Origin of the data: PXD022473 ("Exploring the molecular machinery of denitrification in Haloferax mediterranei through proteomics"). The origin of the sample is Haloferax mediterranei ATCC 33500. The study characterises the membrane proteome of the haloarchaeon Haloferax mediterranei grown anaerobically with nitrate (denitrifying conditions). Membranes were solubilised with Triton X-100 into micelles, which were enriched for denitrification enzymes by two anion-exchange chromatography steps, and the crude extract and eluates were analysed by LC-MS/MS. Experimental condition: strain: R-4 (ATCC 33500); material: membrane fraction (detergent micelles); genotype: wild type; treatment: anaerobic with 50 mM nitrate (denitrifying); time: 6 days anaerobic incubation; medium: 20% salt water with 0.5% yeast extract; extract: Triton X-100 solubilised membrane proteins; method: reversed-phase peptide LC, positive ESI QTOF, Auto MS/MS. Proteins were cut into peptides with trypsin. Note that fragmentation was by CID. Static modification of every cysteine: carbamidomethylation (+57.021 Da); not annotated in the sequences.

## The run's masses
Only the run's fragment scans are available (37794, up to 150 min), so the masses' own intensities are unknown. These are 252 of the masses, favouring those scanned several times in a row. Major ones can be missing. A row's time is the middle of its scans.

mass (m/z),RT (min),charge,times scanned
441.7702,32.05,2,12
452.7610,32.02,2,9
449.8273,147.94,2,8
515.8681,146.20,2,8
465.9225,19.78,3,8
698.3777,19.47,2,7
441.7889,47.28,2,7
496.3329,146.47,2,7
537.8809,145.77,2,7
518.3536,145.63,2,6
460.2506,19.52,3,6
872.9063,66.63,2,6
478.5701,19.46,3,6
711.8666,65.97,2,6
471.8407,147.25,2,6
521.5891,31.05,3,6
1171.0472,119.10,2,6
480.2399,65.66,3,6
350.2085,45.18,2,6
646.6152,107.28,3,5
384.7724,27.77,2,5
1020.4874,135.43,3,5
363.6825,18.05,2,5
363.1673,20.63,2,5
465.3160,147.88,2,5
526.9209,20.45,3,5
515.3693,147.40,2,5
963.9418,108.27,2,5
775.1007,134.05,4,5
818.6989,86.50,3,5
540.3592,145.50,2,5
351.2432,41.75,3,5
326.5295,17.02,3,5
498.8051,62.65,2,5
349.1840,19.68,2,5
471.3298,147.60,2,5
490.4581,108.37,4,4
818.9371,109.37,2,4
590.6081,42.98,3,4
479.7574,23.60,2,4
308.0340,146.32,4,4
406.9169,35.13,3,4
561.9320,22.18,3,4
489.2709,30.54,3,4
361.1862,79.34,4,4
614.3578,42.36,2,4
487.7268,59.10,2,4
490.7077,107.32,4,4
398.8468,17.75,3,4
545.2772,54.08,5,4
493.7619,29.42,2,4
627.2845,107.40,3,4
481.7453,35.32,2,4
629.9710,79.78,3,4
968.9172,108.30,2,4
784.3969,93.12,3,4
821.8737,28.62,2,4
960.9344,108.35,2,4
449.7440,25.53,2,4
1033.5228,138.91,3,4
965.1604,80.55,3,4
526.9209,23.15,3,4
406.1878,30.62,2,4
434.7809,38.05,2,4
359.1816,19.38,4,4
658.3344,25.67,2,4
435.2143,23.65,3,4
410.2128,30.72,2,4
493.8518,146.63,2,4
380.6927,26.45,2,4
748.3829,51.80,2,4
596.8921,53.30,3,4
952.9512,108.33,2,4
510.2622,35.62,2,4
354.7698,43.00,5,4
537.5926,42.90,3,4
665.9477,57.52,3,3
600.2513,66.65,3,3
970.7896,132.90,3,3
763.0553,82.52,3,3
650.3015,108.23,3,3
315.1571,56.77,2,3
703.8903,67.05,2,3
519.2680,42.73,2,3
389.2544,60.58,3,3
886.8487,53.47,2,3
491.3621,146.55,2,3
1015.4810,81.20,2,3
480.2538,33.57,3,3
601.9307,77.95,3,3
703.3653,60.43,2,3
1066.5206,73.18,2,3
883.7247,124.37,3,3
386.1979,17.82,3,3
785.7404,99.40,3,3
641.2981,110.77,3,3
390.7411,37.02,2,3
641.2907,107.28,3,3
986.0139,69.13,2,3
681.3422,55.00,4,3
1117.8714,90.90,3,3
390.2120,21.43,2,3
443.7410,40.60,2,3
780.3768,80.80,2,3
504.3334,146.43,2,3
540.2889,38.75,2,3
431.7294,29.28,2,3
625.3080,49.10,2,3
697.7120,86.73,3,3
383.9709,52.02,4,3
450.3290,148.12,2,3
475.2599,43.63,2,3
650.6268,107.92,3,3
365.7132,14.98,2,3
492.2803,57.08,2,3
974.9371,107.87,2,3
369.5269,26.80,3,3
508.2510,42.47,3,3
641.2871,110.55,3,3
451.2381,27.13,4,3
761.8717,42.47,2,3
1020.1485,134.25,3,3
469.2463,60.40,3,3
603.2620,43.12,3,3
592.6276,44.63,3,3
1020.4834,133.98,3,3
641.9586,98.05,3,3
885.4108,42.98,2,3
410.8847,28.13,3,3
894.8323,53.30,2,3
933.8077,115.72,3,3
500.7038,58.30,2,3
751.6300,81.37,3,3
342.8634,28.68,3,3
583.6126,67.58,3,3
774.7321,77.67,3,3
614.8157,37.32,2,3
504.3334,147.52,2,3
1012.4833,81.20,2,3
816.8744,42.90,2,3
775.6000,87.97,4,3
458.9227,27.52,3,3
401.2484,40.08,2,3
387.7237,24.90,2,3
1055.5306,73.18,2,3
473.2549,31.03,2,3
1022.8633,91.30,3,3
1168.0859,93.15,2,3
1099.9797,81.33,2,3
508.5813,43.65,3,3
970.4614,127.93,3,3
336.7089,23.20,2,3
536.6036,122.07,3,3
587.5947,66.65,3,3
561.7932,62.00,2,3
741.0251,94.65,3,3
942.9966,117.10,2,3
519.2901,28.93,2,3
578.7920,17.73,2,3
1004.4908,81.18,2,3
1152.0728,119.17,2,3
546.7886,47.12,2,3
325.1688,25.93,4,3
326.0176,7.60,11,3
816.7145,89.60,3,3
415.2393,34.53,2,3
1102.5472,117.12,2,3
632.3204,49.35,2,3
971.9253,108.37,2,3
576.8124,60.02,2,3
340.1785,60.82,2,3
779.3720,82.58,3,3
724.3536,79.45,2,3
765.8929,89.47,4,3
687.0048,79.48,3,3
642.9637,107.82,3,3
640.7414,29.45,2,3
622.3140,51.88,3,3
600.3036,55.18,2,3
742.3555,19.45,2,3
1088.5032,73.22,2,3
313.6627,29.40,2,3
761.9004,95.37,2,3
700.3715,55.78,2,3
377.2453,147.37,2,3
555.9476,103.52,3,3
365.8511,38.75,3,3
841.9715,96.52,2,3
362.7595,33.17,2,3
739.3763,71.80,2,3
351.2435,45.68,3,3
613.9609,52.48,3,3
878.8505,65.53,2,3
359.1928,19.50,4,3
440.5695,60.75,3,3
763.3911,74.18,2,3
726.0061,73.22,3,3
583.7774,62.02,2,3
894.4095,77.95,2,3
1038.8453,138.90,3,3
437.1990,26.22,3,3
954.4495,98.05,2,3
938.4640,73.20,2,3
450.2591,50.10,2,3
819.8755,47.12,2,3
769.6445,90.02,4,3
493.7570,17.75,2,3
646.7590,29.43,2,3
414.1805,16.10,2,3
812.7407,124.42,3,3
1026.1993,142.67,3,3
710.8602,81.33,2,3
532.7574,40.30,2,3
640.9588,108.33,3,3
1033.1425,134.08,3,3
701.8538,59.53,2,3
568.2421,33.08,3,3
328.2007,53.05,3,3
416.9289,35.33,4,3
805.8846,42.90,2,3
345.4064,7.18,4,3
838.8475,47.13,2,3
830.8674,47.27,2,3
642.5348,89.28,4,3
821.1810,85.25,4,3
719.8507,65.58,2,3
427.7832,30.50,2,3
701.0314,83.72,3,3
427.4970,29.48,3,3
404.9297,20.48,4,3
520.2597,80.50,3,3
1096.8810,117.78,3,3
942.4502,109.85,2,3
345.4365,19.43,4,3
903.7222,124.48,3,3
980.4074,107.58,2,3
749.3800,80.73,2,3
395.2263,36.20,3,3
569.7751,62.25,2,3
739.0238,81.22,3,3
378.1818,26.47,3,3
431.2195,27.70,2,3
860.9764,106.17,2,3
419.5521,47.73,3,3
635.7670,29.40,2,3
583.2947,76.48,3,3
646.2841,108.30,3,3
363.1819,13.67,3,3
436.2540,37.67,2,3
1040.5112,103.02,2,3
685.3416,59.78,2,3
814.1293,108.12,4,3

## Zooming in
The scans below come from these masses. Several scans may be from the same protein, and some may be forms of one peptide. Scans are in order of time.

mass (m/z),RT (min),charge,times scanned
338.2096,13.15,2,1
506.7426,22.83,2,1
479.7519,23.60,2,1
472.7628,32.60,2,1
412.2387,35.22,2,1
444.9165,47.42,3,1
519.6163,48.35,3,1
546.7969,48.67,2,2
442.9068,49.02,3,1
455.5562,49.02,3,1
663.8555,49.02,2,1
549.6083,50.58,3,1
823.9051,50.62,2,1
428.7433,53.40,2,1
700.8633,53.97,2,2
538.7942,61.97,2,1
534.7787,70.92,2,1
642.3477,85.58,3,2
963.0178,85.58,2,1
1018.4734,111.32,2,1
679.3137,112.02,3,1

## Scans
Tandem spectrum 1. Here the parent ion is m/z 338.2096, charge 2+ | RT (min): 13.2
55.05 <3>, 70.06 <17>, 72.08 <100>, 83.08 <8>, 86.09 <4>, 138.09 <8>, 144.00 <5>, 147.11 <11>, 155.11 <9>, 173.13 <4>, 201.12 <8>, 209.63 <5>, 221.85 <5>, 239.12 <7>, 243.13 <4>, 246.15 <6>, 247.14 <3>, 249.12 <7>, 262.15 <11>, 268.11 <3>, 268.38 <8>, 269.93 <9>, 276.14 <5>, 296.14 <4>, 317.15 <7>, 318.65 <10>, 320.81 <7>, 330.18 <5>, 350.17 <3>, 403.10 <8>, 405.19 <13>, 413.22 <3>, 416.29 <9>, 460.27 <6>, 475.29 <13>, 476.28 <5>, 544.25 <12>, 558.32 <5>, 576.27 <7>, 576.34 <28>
Rank 1: none found

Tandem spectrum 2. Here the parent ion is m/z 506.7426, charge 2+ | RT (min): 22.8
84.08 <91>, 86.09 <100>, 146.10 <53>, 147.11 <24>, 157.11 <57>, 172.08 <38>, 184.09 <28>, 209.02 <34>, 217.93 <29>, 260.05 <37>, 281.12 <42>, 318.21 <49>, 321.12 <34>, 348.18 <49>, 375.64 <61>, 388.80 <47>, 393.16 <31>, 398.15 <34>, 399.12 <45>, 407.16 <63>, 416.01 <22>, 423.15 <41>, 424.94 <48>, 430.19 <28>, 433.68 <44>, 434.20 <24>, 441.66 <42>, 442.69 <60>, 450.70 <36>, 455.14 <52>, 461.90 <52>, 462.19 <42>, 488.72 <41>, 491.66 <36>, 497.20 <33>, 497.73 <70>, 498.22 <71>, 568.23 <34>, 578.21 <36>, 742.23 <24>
Rank 1: no reliable match

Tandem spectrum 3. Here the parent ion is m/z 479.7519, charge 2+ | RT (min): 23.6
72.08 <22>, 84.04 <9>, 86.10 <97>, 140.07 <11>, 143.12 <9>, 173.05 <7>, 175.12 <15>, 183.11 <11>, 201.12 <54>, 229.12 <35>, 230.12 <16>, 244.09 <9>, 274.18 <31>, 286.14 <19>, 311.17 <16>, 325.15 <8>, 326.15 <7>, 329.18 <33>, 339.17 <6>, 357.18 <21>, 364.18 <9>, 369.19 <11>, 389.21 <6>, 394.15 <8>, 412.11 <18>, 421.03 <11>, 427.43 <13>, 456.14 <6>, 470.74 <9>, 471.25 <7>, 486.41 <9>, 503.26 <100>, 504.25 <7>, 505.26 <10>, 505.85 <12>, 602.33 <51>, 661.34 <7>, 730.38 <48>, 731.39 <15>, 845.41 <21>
Rank 1: LDGAVGGDVR, firm
Fragment assignments:
- 503.26: y5
- 86.10: imm(L/I)
- 201.12: a2
- 602.33: y6
- 730.38: y8
- 229.12: b2
- 329.18: a4
- 274.18: y2
- 72.08: imm(V)
- 357.18: b4
- 845.41: y9
- 286.14: b3
- 175.12: y1
- 470.74: p-H2O²⁺
- 471.25: p-NH3²⁺
- 173.05: int DG
- 389.21: y3
- 339.17: b4-H2O

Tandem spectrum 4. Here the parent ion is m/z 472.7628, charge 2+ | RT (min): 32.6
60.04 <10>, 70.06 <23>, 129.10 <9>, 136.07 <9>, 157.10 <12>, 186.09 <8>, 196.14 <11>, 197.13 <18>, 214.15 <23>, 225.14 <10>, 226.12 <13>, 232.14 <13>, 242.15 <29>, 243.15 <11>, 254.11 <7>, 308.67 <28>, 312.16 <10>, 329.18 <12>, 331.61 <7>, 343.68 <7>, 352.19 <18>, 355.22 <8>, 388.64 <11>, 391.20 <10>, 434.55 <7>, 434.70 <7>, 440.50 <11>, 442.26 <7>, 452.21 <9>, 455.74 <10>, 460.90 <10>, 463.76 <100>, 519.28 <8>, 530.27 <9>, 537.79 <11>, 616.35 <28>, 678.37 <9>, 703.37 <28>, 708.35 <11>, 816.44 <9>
Rank 1: QLSPSSLGR, firm
Fragment assignments:
- 463.76: p-H2O²⁺
- 242.15: b2
- 616.35: y6
- 308.67: y6²⁺
- 703.37: y7
- 214.15: a2
- 70.06: imm(P)
- 352.19: y7²⁺
- 232.14: y2
- 329.18: b3
- 312.16: b3-NH3
- 816.44: y8
- 519.28: y5

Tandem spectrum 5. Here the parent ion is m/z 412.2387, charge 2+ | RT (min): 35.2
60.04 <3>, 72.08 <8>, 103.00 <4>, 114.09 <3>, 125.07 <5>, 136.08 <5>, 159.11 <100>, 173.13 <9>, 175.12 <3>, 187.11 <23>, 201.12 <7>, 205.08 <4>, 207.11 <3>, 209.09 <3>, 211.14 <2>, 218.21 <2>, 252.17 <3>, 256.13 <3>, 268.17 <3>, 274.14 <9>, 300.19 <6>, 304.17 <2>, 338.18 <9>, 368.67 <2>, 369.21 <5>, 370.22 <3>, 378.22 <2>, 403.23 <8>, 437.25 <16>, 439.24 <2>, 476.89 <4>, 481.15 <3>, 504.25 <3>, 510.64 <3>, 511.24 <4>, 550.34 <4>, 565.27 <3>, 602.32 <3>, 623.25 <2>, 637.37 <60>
Rank 1: SVSIVYR, good
Fragment assignments:
- 159.11: a2
- 637.37: y5
- 187.11: b2
- 437.25: y3
- 274.14: b3
- 338.18: y2
- 403.23: p-H2O²⁺
- 72.08: imm(V)
- 201.12: int SI
- 300.19: int VSI
- 136.08: imm(Y)
- 550.34: y4
- 256.13: b3-H2O
- 60.04: a1

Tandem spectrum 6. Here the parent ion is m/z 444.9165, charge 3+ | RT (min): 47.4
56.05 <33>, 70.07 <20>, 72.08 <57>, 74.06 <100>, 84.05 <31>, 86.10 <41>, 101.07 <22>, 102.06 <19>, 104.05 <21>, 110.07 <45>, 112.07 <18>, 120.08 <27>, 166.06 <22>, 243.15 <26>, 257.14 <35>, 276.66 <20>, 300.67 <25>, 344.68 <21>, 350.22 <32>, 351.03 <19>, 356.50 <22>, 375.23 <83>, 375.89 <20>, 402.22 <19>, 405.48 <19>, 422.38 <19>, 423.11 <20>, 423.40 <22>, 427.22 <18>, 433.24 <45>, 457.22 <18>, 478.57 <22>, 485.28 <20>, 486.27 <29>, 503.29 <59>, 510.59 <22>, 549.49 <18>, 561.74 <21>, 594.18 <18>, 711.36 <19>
Rank 1: VIHFMTTQTVR, good
Fragment assignments:
- 74.06: imm(T)
- 375.23: y3
- 503.29: y4
- 72.08: imm(V)
- 110.07: imm(H)
- 86.10: imm(L/I)
- 350.22: b3
- 84.05: imm(Q-NH3)
- 486.27: y4-NH3
- 120.08: imm(F)
- 243.15: y4-H2O²⁺
- 101.07: imm(Q)
- 344.68: y6-NH3²⁺
- 104.05: imm(M)
- 485.28: y4-H2O
- 711.36: b6-H2O

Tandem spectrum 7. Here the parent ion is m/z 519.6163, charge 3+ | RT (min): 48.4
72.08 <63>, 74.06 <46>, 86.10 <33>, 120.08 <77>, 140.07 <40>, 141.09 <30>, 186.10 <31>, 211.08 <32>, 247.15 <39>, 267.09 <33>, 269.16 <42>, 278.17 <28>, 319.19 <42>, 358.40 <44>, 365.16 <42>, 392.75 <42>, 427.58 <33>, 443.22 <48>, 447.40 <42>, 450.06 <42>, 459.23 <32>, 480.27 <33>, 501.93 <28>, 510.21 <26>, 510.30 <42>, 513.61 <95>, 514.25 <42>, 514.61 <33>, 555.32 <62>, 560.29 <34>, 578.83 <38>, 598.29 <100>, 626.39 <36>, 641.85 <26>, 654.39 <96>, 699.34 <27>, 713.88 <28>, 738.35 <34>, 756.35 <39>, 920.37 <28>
Rank 1: RLSPTVFGTPDNPR, good
Fragment assignments:
- 598.29: y5
- 654.39: b6
- 513.61: p-H2O³⁺
- 120.08: imm(F)
- 72.08: imm(V)
- 555.32: b5
- 443.22: y8-H2O²⁺
- 74.06: imm(T)
- 269.16: b5-H2O²⁺
- 319.19: b6-NH3²⁺
- 756.35: y7
- 626.39: a6
- 738.35: y7-H2O
- 86.10: imm(L/I)
- 480.27: b9²⁺
- 278.17: b5²⁺
- 699.34: y6

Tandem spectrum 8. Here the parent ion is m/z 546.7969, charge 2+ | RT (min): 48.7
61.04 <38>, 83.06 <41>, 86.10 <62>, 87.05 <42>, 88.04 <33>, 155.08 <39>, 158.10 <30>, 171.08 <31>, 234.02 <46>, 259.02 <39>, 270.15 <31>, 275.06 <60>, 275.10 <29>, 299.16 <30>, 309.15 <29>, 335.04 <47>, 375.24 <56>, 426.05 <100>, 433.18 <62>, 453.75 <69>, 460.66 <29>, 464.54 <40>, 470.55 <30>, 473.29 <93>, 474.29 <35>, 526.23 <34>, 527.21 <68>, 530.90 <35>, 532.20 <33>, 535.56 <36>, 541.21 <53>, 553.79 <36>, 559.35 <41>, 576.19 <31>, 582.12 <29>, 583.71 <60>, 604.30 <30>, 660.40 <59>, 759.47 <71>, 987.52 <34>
Rank 1: DAM(ox)VTALSIR, good
Fragment assignments:
- 759.47: y7
- 453.75: y8²⁺
- 86.10: imm(L/I)
- 433.18: b4
- 660.40: y6
- 375.24: y3
- 559.35: y5
- 88.04: a1

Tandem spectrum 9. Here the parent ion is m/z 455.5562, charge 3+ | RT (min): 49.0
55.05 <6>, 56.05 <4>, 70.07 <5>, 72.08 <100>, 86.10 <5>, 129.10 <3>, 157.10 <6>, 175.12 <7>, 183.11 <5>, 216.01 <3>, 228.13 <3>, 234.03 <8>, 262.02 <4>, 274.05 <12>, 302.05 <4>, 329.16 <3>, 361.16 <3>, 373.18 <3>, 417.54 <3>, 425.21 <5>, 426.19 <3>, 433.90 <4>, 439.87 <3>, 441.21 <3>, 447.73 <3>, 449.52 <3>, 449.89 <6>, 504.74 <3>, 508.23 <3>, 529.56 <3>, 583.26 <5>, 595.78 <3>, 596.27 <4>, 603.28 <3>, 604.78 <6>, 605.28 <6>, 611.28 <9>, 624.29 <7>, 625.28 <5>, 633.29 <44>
Rank 1: unassigned

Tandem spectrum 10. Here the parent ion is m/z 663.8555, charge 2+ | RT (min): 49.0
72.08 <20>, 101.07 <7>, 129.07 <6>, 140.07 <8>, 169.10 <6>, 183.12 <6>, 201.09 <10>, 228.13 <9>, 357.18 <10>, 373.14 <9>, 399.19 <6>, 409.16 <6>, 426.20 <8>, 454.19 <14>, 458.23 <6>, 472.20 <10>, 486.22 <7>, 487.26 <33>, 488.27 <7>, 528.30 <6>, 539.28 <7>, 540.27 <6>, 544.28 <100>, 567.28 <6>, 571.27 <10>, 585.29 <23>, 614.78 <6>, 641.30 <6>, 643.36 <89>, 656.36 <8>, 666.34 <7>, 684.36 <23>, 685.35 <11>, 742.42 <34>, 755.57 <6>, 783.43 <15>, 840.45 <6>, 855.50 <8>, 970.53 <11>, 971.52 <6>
Rank 1: VGAEDLVVGPNTR, firm
Fragment assignments:
- 544.28: y5
- 643.36: y6
- 742.42: y7
- 487.26: y4
- 585.29: b6
- 684.36: b7
- 72.08: imm(V)
- 783.43: b8
- 454.19: b5-H2O
- 970.53: y9
- 357.18: b4
- 472.20: b5
- 201.09: int AE
- 373.14: int GAED
- 228.13: b3
- 656.36: a7
- 855.50: y8
- 101.07: int GA-CO
- 666.34: b7-H2O
- 129.07: int GA
- 840.45: b9
- 567.28: b6-H2O

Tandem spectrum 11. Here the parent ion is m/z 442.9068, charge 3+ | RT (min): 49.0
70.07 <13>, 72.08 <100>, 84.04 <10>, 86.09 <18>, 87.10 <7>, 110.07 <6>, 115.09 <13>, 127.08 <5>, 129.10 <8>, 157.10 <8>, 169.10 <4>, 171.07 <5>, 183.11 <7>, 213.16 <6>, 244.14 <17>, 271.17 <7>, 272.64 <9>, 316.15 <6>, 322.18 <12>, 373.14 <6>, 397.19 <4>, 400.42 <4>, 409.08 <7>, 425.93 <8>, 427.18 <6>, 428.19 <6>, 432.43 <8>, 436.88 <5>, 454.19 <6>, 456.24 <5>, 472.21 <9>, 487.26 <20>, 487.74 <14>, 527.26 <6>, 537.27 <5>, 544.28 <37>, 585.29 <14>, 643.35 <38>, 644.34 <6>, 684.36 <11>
The same neutral mass as scan 10, in a different charge state and at about the same time. The peaks in common include scan 10's b5, b6, b7, y4, y5 and y6.
Rank 1: VGAEDLVVGPNTR, firm
Fragment assignments:
- 72.08: imm(V)
- 643.35: y6
- 544.28: y5
- 487.26: y4
- 86.09: imm(L/I)
- 244.14: y4²⁺
- 585.29: b6
- 70.07: imm(P)
- 322.18: y6²⁺
- 684.36: b7
- 84.04: imm(E-H2O)
- 272.64: y5²⁺
- 472.21: b5
- 129.10: a2
- 157.10: b2
- 213.16: int LV
- 527.26: y5-NH3
- 454.19: b5-H2O

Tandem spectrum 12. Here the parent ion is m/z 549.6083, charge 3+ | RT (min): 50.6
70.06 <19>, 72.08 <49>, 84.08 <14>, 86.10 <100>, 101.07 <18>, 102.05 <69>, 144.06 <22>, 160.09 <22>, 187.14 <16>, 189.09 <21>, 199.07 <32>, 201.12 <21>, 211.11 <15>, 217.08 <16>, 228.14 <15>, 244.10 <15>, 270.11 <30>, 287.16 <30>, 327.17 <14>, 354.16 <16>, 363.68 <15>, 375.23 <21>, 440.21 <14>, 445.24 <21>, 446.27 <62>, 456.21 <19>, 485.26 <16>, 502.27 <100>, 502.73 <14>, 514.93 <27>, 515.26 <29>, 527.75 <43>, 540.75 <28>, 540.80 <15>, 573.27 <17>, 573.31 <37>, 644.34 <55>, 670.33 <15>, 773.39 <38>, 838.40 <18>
Rank 1: DTATIDGSLEAAGGNVR, good
Fragment assignments:
- 502.27: y5
- 86.10: imm(L/I)
- 102.05: imm(E)
- 644.34: y7
- 72.08: imm(V)
- 773.39: y8
- 573.31: y6
- 199.07: b2-H2O
- 270.11: b3-H2O
- 287.16: y6²⁺
- 189.09: a2
- 445.24: y4
- 217.08: b2

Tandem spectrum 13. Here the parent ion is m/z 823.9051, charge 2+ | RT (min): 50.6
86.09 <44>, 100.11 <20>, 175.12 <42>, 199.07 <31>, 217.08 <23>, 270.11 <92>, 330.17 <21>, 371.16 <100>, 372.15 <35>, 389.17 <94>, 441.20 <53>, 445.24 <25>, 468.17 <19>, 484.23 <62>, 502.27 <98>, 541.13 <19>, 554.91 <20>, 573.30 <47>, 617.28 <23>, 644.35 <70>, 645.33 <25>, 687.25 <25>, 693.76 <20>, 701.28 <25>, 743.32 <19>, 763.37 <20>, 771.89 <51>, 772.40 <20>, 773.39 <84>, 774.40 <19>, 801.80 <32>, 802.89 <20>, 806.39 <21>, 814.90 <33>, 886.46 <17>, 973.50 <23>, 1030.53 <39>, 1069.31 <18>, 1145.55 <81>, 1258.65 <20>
The same neutral mass as scan 12, in a different charge state and at about the same time. Shared peaks include that scan's b2, y4, y5, y6, y7 and y8.
Rank 1: DTATIDGSLEAAGGNVR, firm
Fragment assignments:
- 371.16: b4-H2O
- 502.27: y5
- 389.17: b4
- 270.11: b3-H2O
- 773.39: y8
- 1145.55: b12
- 644.35: y7
- 484.23: b5-H2O
- 573.30: y6
- 86.09: imm(L/I)
- 175.12: y1
- 1030.53: y11
- 814.90: p-H2O²⁺
- 199.07: b2-H2O
- 445.24: y4
- 617.28: b6
- 973.50: y10
- 217.08: b2
- 1258.65: y13
- 743.32: b8-H2O
- 886.46: y9

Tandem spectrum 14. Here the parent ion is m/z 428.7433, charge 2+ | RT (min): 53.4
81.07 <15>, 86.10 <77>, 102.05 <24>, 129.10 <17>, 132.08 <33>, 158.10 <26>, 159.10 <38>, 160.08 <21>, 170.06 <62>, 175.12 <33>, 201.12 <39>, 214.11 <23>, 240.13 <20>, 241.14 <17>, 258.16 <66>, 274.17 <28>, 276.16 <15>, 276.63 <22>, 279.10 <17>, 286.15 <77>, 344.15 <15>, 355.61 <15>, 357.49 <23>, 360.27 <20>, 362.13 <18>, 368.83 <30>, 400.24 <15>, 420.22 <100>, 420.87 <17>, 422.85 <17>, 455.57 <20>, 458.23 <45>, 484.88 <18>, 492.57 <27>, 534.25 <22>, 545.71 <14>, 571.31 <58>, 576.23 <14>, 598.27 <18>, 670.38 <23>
Rank 1: WVLPGER, good
Fragment assignments:
- 420.22: p-NH3²⁺
- 286.15: b2
- 258.16: a2
- 571.31: y5
- 458.23: y4
- 175.12: y1
- 102.05: imm(E)
- 670.38: y6
- 344.15: y3-NH3

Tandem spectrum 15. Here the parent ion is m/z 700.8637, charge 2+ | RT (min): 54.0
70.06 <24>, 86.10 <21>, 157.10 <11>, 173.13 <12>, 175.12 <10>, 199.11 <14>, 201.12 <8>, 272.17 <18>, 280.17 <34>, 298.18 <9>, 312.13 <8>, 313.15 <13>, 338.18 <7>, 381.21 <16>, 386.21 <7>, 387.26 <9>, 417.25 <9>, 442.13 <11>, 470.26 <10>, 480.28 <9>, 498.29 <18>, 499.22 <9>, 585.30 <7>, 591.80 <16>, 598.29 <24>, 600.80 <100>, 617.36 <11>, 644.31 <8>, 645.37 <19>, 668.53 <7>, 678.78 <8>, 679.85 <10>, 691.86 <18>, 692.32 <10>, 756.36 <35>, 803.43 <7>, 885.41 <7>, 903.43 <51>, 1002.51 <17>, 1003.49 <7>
Rank 1: LSPTVFGTPDNPR, firm
Fragment assignments:
- 600.80: y11²⁺
- 903.43: y8
- 756.36: y7
- 280.17: b3-H2O
- 598.29: y5
- 70.06: imm(P)
- 86.10: imm(L/I)
- 645.37: b6
- 272.17: y2
- 691.86: p-H2O²⁺
- 498.29: b5
- 1002.51: y9
- 591.80: y11-H2O²⁺
- 381.21: b4-H2O
- 173.13: a2
- 175.12: y1
- 480.28: b5-H2O
- 298.18: b3
- 201.12: b2
- 885.41: y8-H2O
- 803.43: b8

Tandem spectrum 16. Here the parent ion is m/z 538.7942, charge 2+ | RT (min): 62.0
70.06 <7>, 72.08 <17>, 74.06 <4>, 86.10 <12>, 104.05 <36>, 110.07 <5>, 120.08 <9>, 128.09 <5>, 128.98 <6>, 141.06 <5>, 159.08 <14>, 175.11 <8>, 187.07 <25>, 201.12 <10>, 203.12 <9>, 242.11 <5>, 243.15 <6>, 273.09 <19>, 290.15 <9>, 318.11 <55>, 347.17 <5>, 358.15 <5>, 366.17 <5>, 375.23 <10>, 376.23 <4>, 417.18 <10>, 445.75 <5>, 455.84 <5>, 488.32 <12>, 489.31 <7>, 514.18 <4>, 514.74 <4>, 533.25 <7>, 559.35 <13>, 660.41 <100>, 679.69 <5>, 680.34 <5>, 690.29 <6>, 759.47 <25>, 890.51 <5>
Against scan 8, this peptide measures about 16.01 Da lighter. The peaks in common include that scan's y3, y5, y6 and y7.
Rank 1: DAMVTALSIR, firm
Fragment assignments:
- 660.41: y6
- 318.11: b3
- 104.05: imm(M)
- 759.47: y7
- 187.07: b2
- 72.08: imm(V)
- 159.08: a2
- 559.35: y5
- 488.32: y4
- 86.10: imm(L/I)
- 375.23: y3
- 417.18: b4
- 201.12: int VT
- 890.51: y8
- 74.06: imm(T)

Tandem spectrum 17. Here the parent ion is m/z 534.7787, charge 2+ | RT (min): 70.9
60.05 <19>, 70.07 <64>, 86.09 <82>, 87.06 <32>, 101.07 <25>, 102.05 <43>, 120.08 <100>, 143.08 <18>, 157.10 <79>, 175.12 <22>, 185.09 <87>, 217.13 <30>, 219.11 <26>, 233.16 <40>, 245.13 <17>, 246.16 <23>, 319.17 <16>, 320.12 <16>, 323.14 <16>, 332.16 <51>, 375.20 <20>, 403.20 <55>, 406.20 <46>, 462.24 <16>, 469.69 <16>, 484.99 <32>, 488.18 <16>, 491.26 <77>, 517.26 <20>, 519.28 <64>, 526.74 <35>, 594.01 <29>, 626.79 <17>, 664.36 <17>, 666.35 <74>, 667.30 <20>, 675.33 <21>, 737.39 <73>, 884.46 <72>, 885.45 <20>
Rank 1: SPFAFLSGSR, firm
Fragment assignments:
- 120.08: imm(F)
- 185.09: b2
- 86.09: imm(L/I)
- 157.10: a2
- 491.26: y9²⁺
- 666.35: y6
- 737.39: y7
- 884.46: y8
- 70.07: imm(P)
- 519.28: y5
- 403.20: b4
- 332.16: b3
- 406.20: y4
- 219.11: int FA
- 175.12: y1
- 375.20: a4
- 319.17: y3

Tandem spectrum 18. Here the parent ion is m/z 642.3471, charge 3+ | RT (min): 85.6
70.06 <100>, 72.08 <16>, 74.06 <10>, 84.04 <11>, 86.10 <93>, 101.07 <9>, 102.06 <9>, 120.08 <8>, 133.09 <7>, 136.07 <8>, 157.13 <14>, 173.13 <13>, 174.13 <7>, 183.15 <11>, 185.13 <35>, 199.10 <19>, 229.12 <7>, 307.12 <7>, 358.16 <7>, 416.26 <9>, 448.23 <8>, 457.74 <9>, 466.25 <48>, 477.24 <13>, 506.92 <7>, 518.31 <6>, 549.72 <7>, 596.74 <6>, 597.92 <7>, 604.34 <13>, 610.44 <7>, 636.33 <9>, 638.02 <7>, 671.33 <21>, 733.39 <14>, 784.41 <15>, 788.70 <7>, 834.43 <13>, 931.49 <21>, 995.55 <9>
Rank 1: LAIDEELPLPTESTIAGR, good
Fragment assignments:
- 70.06: imm(P)
- 86.10: imm(L/I)
- 466.25: y9²⁺
- 185.13: b2
- 931.49: y9
- 671.33: b6
- 784.41: b7
- 733.39: y7
- 834.43: y8
- 604.34: y6
- 84.04: imm(E-H2O)
- 74.06: imm(T)
- 102.06: imm(E)
- 416.26: y4
- 457.74: y9-NH3²⁺
- 229.12: int ID
- 358.16: int IDE

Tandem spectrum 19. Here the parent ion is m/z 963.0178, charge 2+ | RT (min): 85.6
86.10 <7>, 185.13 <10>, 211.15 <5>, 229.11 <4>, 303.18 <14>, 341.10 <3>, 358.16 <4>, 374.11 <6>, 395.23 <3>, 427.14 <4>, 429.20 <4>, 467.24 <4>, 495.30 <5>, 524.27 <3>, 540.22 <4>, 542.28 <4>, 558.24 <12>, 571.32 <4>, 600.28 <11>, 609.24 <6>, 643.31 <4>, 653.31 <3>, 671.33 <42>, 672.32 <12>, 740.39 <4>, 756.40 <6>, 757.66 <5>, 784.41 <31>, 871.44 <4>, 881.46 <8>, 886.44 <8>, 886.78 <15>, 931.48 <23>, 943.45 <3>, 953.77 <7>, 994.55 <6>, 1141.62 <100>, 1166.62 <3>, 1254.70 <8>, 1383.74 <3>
The same neutral mass as scan 18, at another charge and at about the same time. Recurring here: scan 18's b2, b6, b7 and y9.
Rank 1: LAIDEELPLPTESTIAGR, good
Fragment assignments:
- 1141.62: y11
- 671.33: b6
- 784.41: b7
- 931.48: y9
- 303.18: y3
- 185.13: b2
- 1254.70: y12
- 881.46: b8
- 86.10: imm(L/I)
- 994.55: b9
- 542.28: b5
- 571.32: y11²⁺
- 358.16: int IDE
- 1383.74: y13
- 653.31: b6-H2O
- 395.23: b4-H2O
- 524.27: b5-H2O

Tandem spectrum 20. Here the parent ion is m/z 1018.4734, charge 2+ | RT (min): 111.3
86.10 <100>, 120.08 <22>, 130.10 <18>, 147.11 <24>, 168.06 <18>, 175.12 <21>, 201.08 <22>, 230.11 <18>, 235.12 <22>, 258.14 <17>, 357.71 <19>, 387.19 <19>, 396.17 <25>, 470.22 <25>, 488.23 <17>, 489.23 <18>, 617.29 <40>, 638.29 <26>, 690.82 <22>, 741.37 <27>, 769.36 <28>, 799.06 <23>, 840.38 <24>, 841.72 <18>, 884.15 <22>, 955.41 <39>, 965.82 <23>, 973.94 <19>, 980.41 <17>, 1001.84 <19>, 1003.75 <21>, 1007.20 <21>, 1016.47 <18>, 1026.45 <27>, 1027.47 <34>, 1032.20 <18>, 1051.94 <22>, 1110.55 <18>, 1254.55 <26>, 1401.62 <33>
Rank 1: SGIETFFDLADAGAEAMYK, firm
Fragment assignments:
- 86.10: imm(L/I)
- 617.29: b6-H2O
- 955.41: y9
- 1401.62: y13
- 769.36: y7
- 1026.45: y10
- 1254.55: y12
- 470.22: b5-H2O
- 840.38: y8
- 147.11: y1
- 201.08: int AE
- 120.08: imm(F)
- 387.19: b4
- 258.14: b3
- 488.23: b5

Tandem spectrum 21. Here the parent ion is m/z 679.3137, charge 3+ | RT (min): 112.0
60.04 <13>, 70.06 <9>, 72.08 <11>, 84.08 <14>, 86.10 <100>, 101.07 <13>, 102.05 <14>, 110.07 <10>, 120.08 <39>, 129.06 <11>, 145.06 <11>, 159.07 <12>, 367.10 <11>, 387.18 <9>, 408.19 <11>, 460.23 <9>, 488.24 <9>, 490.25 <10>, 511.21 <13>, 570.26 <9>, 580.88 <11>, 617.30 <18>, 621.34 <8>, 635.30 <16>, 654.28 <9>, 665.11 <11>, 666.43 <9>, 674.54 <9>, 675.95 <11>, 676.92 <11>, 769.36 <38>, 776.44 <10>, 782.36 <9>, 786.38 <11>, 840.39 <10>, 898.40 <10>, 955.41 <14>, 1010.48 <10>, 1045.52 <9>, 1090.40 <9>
The same neutral mass as scan 20, in a different charge state. The peaks in common include that scan's b5, y7, y8 and y9.
Rank 1: SGIETFFDLADAGAEAMYK, firm
Fragment assignments:
- 86.10: imm(L/I)
- 120.08: imm(F)
- 769.36: y7
- 617.30: b6-H2O
- 635.30: b6
- 955.41: y9
- 102.05: imm(E)
- 84.08: imm(K-NH3)
- 60.04: a1
- 145.06: b2
- 840.39: y8
- 1010.48: b9
- 387.18: b4
- 782.36: b7
- 488.24: b5

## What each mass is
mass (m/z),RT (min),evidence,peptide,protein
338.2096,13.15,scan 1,no label,-
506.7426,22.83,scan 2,no label,-
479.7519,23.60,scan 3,LDGAVGGDVR,DUF8173 domain-containing protein (I3R3Z6)
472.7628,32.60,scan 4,QLSPSSLGR,gltP
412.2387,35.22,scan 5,SVSIVYR,gltP
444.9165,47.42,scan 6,VIHFMTTQTVR,Uncharacterized protein (I3RBE3)
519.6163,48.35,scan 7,RLSPTVFGTPDNPR,Uncharacterized protein (I3RBE3)
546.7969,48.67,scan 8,DAM(ox)VTALSIR,gltP
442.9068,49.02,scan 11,VGAEDLVVGPNTR,DUF8173 domain-containing protein (I3R3Z6)
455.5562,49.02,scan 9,no label,-
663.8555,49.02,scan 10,VGAEDLVVGPNTR,DUF8173 domain-containing protein (I3R3Z6)
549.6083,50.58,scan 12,DTATIDGSLEAAGGNVR,DUF8173 domain-containing protein (I3R3Z6)
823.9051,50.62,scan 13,DTATIDGSLEAAGGNVR,DUF8173 domain-containing protein (I3R3Z6)
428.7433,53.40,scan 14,WVLPGER,Uncharacterized protein (I3RBE3)
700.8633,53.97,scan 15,LSPTVFGTPDNPR,Uncharacterized protein (I3RBE3)
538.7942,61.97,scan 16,DAMVTALSIR,gltP
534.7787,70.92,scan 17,SPFAFLSGSR,gltP
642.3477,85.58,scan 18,LAIDEELPLPTESTIAGR,Uncharacterized protein (I3RBE3)
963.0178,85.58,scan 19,LAIDEELPLPTESTIAGR,Uncharacterized protein (I3RBE3)
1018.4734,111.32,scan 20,SGIETFFDLADAGAEAMYK,gltP
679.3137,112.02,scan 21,SGIETFFDLADAGAEAMYK,gltP

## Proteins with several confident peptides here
- Scans 3, 10, 11, 12 and 13: 3 peptides of DUF8173 domain-containing protein (HFX_1243, I3R3Z6). These scans cover residues 115-154 of its 376 residues.
- Scans 4, 5, 8, 16, 17, 20 and 21: 5 peptides of Amino acid transporter (gltP, I3R540). These scans cover residues 15-21, 72-80, 180-198 and 261-280 of its 435 residues.
- Scans 6, 7, 14, 15, 18 and 19: 5 peptides of Uncharacterized protein (HFX_6434, I3RBE3). These scans cover residues 73-93, 268-278 and 284-301 of its 359 residues.